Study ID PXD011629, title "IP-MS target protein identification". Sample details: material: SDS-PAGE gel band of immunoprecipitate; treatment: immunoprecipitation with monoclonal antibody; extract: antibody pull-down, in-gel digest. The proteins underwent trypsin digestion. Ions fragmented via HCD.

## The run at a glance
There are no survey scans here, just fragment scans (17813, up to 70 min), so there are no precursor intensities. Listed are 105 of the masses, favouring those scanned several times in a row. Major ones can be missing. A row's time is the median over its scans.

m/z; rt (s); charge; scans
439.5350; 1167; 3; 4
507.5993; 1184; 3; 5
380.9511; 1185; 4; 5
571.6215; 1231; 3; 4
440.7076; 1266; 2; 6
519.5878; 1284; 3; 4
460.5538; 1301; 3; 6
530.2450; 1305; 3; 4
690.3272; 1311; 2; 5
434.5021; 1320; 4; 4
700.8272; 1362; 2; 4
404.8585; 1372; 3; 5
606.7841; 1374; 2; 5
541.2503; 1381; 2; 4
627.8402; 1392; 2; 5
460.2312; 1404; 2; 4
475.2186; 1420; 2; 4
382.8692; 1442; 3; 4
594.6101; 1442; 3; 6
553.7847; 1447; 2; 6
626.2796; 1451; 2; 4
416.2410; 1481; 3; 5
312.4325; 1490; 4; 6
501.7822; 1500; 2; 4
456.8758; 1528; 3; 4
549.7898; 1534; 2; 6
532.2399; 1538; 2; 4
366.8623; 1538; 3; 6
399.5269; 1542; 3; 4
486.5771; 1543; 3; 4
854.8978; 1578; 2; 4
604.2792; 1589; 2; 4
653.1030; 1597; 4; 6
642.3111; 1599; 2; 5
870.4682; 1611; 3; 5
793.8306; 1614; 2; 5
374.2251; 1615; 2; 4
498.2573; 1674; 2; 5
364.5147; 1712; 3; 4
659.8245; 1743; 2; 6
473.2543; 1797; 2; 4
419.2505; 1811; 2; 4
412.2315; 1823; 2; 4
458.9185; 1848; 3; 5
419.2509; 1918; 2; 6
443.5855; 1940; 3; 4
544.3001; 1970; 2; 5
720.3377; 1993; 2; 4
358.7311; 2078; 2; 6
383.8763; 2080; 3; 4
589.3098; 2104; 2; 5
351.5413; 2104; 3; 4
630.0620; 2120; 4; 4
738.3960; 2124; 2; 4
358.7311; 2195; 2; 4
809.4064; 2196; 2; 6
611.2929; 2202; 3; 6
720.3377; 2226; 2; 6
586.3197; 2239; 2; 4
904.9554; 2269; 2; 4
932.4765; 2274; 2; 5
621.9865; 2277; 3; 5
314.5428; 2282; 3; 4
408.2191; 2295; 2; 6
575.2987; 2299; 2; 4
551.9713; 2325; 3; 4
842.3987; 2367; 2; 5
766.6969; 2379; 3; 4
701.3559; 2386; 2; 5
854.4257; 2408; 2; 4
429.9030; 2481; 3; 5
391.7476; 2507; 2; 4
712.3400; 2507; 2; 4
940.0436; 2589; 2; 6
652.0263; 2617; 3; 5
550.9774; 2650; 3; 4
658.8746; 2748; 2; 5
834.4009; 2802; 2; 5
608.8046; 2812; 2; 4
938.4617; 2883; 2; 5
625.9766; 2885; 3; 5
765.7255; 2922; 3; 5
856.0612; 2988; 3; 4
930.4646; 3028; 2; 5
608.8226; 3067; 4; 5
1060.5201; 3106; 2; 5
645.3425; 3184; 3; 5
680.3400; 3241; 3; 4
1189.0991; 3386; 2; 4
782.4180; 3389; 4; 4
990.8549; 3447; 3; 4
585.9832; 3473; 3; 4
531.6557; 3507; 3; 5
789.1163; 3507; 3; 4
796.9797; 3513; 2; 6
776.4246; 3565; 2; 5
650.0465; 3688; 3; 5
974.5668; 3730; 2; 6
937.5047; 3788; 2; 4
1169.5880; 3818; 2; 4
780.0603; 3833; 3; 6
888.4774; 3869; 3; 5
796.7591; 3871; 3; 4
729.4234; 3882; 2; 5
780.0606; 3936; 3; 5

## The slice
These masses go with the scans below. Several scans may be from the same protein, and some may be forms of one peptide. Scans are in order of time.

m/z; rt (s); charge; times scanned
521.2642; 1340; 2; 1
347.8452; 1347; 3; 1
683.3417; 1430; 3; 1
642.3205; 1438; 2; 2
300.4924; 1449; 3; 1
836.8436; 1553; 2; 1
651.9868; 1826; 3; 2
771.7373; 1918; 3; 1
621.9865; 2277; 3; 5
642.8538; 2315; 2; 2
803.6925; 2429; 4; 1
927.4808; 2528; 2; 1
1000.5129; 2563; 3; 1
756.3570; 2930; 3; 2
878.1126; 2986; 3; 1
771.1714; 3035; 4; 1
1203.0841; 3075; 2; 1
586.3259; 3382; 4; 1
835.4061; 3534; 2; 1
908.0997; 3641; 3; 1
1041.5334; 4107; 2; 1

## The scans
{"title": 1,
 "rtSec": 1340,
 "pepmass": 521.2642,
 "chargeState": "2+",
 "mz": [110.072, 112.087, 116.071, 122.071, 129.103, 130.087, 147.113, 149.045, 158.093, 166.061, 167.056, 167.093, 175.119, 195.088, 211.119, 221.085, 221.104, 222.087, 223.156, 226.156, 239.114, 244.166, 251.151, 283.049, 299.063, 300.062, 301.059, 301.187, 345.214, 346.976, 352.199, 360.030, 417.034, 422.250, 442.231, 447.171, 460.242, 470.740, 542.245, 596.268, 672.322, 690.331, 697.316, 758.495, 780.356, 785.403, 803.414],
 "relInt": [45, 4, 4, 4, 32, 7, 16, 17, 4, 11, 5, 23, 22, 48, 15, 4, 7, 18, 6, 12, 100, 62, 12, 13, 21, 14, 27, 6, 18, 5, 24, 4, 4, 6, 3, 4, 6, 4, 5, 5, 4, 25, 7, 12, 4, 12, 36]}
Call: THLTEDTPK (99%)
Annotated peaks:
110.072  imm H
129.103  y1-H2O
130.087  y1-NH3
147.113  y1
211.119  a2
221.104  b2-H2O
223.156  int HL-CO
226.156  y2-H2O
239.114  b2
244.166  y2
251.151  int HL
345.214  y3
352.199  b3
442.231  y4-H2O
447.171  int TEDT
460.242  y4
470.740  y8²⁺
672.322  y6-H2O
690.331  y6
697.316  b6
780.356  b7-H2O
785.403  y7-H2O
803.414  y7

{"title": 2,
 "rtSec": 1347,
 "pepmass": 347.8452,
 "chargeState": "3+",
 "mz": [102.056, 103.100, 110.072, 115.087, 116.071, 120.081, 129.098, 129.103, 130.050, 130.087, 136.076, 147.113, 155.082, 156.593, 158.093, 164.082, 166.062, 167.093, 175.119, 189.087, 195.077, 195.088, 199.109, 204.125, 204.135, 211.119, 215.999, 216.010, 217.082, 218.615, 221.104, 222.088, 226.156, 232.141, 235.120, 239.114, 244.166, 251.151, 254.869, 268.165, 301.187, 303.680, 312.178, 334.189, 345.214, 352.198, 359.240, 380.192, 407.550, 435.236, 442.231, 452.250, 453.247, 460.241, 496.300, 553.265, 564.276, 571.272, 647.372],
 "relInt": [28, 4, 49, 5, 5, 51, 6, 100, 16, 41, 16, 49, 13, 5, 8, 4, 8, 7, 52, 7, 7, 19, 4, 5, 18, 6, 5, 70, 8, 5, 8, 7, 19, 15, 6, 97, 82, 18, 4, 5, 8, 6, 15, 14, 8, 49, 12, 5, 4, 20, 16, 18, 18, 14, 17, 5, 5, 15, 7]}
Same neutral mass as scan 1, at another charge and at about the same time. The peaks in common include scan 1's b2, b3, y1, y2, y3 and y4.
Call: THLTEDTPK (99%)
Annotated peaks:
102.056  imm E
110.072  imm H
129.103  y1-H2O
130.087  y1-NH3
147.113  y1
189.087  int DT-CO
199.109  int TP
211.119  a2
217.082  int DT
221.104  b2-H2O
226.156  y2-H2O
239.114  b2
244.166  y2
251.151  int HL
334.189  b3-H2O
345.214  y3
352.198  b3
435.236  b4-H2O
442.231  y4-H2O
453.247  b4
460.241  y4
564.276  b5-H2O
571.272  y5-H2O

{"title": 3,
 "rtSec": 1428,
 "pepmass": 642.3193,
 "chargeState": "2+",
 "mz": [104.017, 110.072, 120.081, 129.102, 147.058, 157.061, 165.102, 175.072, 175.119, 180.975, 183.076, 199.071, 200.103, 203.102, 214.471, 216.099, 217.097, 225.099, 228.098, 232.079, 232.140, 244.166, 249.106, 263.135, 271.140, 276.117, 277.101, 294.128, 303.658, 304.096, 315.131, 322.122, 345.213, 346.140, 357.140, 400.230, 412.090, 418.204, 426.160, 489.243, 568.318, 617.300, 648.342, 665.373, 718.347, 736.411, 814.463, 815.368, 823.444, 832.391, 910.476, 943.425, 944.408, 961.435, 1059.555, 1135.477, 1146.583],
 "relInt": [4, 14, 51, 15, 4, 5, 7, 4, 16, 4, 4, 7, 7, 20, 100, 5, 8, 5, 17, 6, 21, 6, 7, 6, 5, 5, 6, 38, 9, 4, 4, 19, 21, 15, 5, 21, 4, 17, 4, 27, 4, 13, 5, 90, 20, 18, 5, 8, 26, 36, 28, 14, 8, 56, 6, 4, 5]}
Call: SSAQSSAPPAPGAR (99%)
Annotated peaks:
157.061  b2-H2O
175.072  b2
175.119  y1
228.098  b3-H2O
357.140  b4-NH3
400.230  y4
568.318  y6
648.342  y7-NH3
665.373  y7
736.411  y8
823.444  y9
910.476  y10

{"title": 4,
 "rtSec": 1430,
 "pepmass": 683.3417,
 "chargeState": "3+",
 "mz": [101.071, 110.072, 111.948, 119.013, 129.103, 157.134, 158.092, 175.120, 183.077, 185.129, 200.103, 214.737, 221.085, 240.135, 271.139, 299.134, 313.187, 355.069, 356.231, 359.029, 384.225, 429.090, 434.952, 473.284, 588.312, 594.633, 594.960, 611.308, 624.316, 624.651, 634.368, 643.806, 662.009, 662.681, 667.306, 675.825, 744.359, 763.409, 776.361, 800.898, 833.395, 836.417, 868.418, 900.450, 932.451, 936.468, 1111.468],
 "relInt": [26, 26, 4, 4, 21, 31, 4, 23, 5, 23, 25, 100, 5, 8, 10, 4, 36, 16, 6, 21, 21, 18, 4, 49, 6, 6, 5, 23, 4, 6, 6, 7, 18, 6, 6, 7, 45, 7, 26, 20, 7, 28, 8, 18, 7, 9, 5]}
Call: LAQALHEM[+15.9949]REQHDAQVR (99%)
Annotated peaks:
101.071  imm Q
110.072  imm H
157.134  a2
158.092  y1-NH3
175.120  y1
185.129  b2
271.139  int AQA
313.187  b3
356.231  a4
384.225  b4
473.284  y4
588.312  y5
634.368  b6
662.009  parent-CH4SO³⁺
744.359  y12-CH4SO²⁺
763.409  b7
776.361  y12²⁺
836.417  y14-CH4SO²⁺
868.418  y14²⁺
900.450  y15-CH4SO²⁺
932.451  y15²⁺

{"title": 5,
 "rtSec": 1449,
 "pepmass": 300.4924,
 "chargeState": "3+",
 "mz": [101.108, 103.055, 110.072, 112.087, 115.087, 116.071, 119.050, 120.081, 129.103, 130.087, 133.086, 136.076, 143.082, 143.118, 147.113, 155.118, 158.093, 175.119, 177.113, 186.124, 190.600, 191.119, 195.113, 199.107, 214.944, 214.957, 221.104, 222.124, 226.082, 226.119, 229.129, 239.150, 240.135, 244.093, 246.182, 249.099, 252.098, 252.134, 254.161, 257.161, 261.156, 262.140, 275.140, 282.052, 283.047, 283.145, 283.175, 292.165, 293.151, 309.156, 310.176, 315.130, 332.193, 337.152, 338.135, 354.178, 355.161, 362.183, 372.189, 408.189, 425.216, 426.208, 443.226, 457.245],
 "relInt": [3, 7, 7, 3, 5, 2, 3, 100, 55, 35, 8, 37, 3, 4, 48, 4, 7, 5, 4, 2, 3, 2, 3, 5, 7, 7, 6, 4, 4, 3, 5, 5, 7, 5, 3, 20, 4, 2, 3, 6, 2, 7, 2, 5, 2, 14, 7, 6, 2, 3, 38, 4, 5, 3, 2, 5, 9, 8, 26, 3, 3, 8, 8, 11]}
Call: KQDAFYK (99%)
Annotated peaks:
101.108  a1
120.081  imm F
129.103  y1-H2O
130.087  y1-NH3
136.076  imm Y
147.113  y1
229.129  y3²⁺
239.150  b2-H2O
240.135  b2-NH3
244.093  int QD
257.161  b2
292.165  y2-H2O
293.151  y2-NH3
310.176  y2
315.130  int QDA
354.178  b3-H2O
355.161  b3-NH3
372.189  b3
425.216  b4-H2O
443.226  b4
457.245  y3

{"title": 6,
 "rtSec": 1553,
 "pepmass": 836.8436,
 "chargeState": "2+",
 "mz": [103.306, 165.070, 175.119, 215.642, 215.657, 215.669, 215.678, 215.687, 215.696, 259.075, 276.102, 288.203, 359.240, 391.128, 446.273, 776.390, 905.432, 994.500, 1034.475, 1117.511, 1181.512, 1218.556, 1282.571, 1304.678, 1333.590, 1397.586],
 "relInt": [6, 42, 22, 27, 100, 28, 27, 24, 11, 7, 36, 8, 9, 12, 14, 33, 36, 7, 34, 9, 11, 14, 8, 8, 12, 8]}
Call: M[+15.9949]QDTM[+15.9949]EENSESALR (99%)
Annotated peaks:
175.119  y1
259.075  b2-NH3
276.102  b2
288.203  y2
359.240  y3
391.128  b3
446.273  y4
776.390  y7
905.432  y8
1034.475  y9
1117.511  y10-CH4SO
1181.512  y10
1218.556  y11-CH4SO
1333.590  y12-CH4SO
1397.586  y12

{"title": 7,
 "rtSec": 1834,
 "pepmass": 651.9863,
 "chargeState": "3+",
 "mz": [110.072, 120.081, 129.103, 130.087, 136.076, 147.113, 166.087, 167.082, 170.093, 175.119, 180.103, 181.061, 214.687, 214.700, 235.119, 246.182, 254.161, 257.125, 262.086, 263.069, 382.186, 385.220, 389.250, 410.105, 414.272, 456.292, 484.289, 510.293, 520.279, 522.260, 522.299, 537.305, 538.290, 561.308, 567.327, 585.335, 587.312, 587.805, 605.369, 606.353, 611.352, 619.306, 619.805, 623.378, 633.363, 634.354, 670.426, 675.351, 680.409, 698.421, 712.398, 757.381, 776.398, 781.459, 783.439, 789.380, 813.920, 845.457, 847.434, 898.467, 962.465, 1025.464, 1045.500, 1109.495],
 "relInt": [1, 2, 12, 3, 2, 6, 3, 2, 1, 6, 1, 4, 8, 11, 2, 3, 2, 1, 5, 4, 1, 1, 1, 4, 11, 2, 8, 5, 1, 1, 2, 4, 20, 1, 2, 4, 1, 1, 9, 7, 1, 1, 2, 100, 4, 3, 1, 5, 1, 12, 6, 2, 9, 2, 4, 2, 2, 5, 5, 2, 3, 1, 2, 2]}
Call: unassigned

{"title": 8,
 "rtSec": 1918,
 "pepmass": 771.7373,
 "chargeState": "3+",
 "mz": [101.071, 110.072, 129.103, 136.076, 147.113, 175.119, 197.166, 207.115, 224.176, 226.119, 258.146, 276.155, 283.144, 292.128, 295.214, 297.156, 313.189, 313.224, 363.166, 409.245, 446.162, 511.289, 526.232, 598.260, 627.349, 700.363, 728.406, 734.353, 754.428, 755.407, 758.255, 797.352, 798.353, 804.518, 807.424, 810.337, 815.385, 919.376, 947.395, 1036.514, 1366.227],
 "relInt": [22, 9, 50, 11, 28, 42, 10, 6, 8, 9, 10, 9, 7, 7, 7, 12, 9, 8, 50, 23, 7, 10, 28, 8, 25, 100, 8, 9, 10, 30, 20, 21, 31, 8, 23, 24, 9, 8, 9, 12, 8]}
Call: KLALQLHPDRNPDDPQAQEK (90%)
Annotated peaks:
101.071  imm Q
110.072  imm H
129.103  y1-H2O
147.113  y1
224.176  b2-H2O
258.146  y2-H2O
276.155  y2
295.214  b3-H2O
297.156  int PQA
313.189  int ALQ
313.224  b3
700.363  y6
804.518  b7
807.424  b14²⁺
815.385  y7
1036.514  y18²⁺

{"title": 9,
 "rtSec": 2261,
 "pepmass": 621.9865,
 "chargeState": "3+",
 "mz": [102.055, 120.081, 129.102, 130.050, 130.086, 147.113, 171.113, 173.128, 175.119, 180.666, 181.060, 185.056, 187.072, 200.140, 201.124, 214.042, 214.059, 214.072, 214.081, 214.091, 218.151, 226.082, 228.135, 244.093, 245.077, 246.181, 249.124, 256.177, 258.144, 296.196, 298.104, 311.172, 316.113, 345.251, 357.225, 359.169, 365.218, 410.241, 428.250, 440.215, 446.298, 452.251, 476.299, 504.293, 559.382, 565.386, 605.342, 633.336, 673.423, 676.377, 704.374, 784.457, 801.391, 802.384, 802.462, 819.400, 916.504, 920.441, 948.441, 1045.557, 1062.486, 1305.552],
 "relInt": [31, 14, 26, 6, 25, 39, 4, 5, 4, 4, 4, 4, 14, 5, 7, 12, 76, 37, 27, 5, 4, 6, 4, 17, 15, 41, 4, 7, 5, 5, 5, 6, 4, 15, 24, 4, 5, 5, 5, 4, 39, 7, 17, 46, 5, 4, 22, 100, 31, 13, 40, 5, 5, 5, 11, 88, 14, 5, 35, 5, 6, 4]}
Call: RVTFEADENENITVVK (99%)
Annotated peaks:
102.055  imm E
120.081  imm F
129.102  y1-H2O
130.086  y1-NH3
147.113  y1
173.128  y3²⁺
187.072  int AD
200.140  int NI-CO
201.124  int VT
226.082  int EN-H2O
228.135  int NI
244.093  int EN
245.077  int DE
246.181  y2
249.124  int TF
256.177  b2
298.104  int EAD-H2O
316.113  int EAD
345.251  y3
357.225  b3
428.250  int NITV
446.298  y4
476.299  a4
504.293  b4
559.382  y5
605.342  a5
633.336  b5
673.423  y6
676.377  a6
704.374  b6
784.457  y7-H2O
801.391  b7-H2O
802.462  y7
819.400  b7
916.504  y8
920.441  a8
948.441  b8
1045.557  y9
1062.486  b9

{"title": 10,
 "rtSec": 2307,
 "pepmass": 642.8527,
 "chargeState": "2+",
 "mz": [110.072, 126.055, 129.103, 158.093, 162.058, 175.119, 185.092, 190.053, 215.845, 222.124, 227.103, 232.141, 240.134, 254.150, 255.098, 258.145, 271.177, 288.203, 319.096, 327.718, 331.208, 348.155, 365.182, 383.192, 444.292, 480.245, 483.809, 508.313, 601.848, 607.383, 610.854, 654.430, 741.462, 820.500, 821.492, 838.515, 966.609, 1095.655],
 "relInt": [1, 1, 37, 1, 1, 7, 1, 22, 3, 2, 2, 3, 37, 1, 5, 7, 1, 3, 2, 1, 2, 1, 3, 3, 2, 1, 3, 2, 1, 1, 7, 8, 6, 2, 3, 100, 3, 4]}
Call: [+42.0106]-M[+15.9949]AEAIIGPLVGR (70%); [+42.0106]-M[+15.9949]EAAIIGPLVGR (15%)
Two adjacent residues could be the other way round.
Annotated peaks (first sequence):
158.093  y1-NH3
162.058  a1
175.119  y1
190.053  b1
232.141  y2
331.208  y3
444.292  y4
610.854  parent-CH4SO²⁺
1095.655  y11

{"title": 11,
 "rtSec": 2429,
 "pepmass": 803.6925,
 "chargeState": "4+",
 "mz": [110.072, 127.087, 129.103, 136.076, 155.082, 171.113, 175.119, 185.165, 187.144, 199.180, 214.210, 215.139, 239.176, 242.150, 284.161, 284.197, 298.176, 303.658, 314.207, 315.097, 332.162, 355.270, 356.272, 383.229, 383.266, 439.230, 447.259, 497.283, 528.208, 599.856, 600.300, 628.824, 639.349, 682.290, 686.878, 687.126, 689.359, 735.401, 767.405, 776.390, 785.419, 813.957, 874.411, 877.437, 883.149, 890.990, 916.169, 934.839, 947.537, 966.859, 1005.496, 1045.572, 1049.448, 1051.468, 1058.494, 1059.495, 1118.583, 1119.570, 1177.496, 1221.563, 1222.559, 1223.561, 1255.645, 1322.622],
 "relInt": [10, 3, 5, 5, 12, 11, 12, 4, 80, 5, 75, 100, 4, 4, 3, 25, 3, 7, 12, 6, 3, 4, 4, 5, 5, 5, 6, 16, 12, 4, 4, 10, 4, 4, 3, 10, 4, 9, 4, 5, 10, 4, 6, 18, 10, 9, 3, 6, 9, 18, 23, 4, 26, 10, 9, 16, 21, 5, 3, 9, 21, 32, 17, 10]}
Call: TLVPGPPGSSRPVKGQVVTVHLQTSLENGTR (90%)
Annotated peaks:
110.072  imm H
127.087  int PG-CO
155.082  int PG
175.119  y1
187.144  a2
215.139  b2
242.150  int LQ
314.207  b3
689.359  y6
776.390  y7
877.437  y8
883.149  y25³⁺
966.859  y28³⁺
1005.496  y9
1118.583  y10
1255.645  y11

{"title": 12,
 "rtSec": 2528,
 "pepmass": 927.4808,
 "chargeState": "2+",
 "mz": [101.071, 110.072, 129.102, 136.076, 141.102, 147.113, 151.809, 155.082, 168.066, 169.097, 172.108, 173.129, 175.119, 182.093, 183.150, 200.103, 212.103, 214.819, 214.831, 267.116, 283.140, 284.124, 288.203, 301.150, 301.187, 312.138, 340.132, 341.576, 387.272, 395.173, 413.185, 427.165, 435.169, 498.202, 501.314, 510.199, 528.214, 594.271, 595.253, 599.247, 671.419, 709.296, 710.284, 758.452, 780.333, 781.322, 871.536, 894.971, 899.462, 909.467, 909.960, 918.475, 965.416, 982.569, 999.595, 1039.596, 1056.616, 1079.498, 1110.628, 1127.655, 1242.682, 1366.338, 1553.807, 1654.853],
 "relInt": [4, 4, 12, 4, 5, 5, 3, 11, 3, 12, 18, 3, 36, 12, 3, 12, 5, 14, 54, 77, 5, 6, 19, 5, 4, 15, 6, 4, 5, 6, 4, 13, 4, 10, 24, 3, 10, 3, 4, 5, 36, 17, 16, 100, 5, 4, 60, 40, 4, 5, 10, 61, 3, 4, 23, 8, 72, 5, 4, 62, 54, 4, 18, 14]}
Call: DC[+57.0215]ERDLLPPSGLNVLR (90%)
Annotated peaks:
175.119  y1
288.203  y2
387.272  y3
501.314  y4
671.419  y6
758.452  y7
918.475  parent-H2O²⁺

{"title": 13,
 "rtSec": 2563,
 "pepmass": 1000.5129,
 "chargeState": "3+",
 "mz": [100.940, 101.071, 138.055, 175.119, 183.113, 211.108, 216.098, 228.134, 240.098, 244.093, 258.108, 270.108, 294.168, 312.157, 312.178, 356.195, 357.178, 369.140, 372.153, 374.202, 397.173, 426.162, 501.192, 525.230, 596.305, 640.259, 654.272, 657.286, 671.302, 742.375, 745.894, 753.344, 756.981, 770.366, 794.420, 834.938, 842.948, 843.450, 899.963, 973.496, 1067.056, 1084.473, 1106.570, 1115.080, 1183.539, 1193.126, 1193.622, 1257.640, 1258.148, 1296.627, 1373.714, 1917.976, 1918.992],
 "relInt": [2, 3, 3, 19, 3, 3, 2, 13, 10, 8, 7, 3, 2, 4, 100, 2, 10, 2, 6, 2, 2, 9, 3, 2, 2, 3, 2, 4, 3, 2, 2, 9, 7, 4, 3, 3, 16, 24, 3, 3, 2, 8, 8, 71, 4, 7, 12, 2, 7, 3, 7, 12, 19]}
Call: no confident match

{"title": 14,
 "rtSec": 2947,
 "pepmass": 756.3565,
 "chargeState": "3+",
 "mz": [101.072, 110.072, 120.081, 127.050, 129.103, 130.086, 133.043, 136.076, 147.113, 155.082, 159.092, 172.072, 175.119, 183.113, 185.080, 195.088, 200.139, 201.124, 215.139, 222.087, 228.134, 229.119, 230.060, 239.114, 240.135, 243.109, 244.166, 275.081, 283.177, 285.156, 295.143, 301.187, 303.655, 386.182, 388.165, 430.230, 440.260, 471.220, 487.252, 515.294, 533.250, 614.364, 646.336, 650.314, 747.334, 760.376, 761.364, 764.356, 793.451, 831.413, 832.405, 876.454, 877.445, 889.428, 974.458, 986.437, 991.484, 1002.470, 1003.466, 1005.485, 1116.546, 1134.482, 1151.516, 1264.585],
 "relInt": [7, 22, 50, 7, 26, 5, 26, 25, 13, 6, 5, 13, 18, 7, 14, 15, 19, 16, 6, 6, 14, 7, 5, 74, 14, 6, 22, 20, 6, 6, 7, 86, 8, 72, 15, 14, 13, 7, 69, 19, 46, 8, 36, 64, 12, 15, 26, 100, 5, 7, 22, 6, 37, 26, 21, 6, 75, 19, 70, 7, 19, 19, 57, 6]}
Call: no confident match

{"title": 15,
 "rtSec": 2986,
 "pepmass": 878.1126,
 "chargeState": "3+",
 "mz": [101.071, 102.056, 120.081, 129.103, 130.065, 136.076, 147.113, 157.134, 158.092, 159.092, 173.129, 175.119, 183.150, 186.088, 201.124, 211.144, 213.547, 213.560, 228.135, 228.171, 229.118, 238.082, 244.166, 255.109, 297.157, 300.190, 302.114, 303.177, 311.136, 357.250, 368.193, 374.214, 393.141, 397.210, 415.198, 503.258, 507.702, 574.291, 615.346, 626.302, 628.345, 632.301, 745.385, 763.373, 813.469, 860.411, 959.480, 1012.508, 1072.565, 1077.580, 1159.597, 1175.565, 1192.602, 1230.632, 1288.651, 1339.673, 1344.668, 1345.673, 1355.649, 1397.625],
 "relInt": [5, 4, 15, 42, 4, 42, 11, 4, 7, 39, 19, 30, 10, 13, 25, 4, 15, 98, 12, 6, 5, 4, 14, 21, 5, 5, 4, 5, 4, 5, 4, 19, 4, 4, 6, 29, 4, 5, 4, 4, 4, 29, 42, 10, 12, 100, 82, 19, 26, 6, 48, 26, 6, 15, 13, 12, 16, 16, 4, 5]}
Call: VKLQNAENDYINASLVDIEEAQR (99%)
Annotated peaks:
101.071  imm Q
102.056  imm E
136.076  imm Y
158.092  y1-NH3
173.129  int SL-CO
175.119  y1
186.088  int NA
201.124  int SL
211.144  b2-NH3
228.135  int IN
228.171  b2
229.118  int DI
300.190  int SLV
303.177  y2
374.214  y3
393.141  int NDY
503.258  y4
632.301  y5
745.385  y6
860.411  y7
959.480  y8
1012.508  b9
1072.565  y9
1159.597  y10
1175.565  b10
1230.632  y11
1288.651  b11
1344.668  y12
1345.673  y12 M+1

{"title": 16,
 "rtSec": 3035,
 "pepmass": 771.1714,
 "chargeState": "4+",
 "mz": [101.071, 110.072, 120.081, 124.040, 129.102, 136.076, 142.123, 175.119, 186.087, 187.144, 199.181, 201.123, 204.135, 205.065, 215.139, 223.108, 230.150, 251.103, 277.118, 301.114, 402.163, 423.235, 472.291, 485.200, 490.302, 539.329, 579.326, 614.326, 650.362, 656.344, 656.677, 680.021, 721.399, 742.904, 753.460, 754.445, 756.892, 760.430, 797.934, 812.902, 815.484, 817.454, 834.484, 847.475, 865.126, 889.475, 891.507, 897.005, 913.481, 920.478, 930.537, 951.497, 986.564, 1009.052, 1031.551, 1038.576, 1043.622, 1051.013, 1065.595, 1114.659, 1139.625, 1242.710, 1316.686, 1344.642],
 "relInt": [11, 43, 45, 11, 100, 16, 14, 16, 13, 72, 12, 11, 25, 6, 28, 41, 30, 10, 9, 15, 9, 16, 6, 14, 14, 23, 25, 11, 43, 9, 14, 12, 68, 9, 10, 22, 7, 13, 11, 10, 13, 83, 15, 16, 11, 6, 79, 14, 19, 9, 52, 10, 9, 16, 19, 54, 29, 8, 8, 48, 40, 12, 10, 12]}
Call: no confident match

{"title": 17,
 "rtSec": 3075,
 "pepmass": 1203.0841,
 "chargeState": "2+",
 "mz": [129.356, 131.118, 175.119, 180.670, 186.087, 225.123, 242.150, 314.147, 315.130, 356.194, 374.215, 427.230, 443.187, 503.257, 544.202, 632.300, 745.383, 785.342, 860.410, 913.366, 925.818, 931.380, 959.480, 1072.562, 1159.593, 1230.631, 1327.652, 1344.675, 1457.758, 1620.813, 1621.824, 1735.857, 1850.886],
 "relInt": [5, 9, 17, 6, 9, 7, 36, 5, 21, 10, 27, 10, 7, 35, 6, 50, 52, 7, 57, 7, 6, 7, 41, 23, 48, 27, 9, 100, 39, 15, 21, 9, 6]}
Compared with scan 15, this peptide measures about 227.16 Da lighter. Recurring here: that scan's y5, y6, y7, y8, y9, y10, y11 and y12. Moved by the same mass: scan 15's b9 to 785.342 (b7 here).
Call: LQNAENDYINASLVDIEEAQR (99%)
Annotated peaks:
175.119  y1
186.087  int NA
225.123  b2-NH3
242.150  b2
314.147  int QNA
315.130  int NAE
356.194  b3
374.215  y3
427.230  b4
443.187  int QNAE
503.257  y4
632.300  y5
745.383  y6
785.342  b7
860.410  y7
931.380  b8-NH3
959.480  y8
1072.562  y9
1159.593  y10
1230.631  y11
1327.652  y12-NH3
1344.675  y12
1457.758  y13
1620.813  y14
1621.824  y14 M+1
1735.857  y15

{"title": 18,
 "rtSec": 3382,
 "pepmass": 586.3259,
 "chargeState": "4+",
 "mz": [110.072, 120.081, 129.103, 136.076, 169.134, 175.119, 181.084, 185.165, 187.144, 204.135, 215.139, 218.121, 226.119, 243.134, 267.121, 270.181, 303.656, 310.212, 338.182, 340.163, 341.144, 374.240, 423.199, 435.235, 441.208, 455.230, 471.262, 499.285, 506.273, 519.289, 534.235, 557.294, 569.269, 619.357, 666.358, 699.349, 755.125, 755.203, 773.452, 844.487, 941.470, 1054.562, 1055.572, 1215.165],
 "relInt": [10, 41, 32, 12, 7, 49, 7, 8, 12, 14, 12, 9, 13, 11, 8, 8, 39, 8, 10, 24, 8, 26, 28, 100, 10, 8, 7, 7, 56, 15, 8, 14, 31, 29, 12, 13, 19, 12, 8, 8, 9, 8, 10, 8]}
Call: TTHM[+15.9949]VLLEIIKEEGLLAPYR (90%)
Annotated peaks:
110.072  imm H
136.076  imm Y
175.119  y1
215.139  int LE-CO
218.121  y3²⁺
243.134  int LE
338.182  y2
340.163  b3
423.199  b4-CH4SO
435.235  y3
506.273  y4
619.357  y5
699.349  b6
941.470  b8
1054.562  b9
1055.572  b9 M+1

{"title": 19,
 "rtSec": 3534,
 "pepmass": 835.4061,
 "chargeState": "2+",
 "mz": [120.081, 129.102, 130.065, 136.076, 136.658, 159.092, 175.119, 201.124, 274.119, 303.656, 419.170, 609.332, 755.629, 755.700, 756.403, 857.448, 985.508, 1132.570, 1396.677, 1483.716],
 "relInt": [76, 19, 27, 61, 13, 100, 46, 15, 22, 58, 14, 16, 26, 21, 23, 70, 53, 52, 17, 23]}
Call: WSYTFQTFSFLSR (99%)
Annotated peaks:
120.081  imm F
136.076  imm Y
159.092  imm W
175.119  y1
201.124  int LS
274.119  b2
419.170  b3-H2O
609.332  y5
756.403  y6
857.448  y7
985.508  y8
1132.570  y9
1396.677  y11
1483.716  y12

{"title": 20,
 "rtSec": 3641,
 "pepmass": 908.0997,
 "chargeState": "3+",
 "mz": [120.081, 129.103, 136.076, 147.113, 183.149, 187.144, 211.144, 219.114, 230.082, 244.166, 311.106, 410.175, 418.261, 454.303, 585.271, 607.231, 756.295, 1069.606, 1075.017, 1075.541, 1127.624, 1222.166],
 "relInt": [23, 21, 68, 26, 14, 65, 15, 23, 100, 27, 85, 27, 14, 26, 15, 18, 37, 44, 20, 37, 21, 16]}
Call: no peptide assigned

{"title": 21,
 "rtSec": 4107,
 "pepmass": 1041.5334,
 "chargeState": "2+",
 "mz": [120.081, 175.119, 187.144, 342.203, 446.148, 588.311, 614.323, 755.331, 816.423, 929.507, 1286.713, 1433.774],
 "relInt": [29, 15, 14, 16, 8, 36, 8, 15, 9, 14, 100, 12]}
Call: TLDDGFFPFIILDAINDR (90%)
Annotated peaks:
120.081  imm F
175.119  y1
187.144  a2
342.203  int ILD
588.311  y5
816.423  y7
929.507  y8
1286.713  y11
1433.774  y12

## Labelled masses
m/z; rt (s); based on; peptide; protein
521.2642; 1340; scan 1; THLTEDTPK; NSDHL
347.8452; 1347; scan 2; THLTEDTPK; NSDHL
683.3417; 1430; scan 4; LAQALHEM[+15.9949]REQHDAQVR; LMNB1
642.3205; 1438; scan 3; SSAQSSAPPAPGAR; MAP6D1
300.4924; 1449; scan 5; KQDAFYK; CHCHD3
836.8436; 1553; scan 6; M[+15.9949]QDTM[+15.9949]EENSESALR; PTPN2
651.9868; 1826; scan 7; no label; -
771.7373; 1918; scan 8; KLALQLHPDRNPDDPQAQEK; DNAJB11
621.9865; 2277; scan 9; RVTFEADENENITVVK; CHCHD3
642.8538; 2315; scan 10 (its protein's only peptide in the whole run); [+42.0106]-M[+15.9949]AEAIIGPLVGR (uncertain); Disease resistance protein-like (K7TI69), if the peptide is right (rests on one peptide)
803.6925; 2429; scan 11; TLVPGPPGSSRPVKGQVVTVHLQTSLENGTR; FKBP8
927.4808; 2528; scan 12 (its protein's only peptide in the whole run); DC[+57.0215]ERDLLPPSGLNVLR; sned1 (rests on one peptide)
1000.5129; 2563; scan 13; no label; -
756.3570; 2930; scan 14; no label; -
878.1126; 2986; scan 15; VKLQNAENDYINASLVDIEEAQR; PTPN2
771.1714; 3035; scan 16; no label; -
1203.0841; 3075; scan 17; LQNAENDYINASLVDIEEAQR; PTPN2
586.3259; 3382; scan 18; TTHM[+15.9949]VLLEIIKEEGLLAPYR; SLC25A17
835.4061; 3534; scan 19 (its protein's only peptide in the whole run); WSYTFQTFSFLSR; DGUOK (rests on one peptide)
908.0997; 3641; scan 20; no label; -
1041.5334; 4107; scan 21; TLDDGFFPFIILDAINDR; YLPM1

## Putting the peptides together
- Scans 5 and 9: 2 peptides of MICOS complex subunit MIC19 (CHCHD3, Q9NX63, Homo sapiens). These scans cover residues 9-24 and 136-142 of its 227 residues.
- Scans 6, 15 and 17: 3 peptides of Tyrosine-protein phosphatase non-receptor type 2 (PTPN2, P17706, Homo sapiens). These scans cover residues 59-81 and 337-350 of its 415 residues.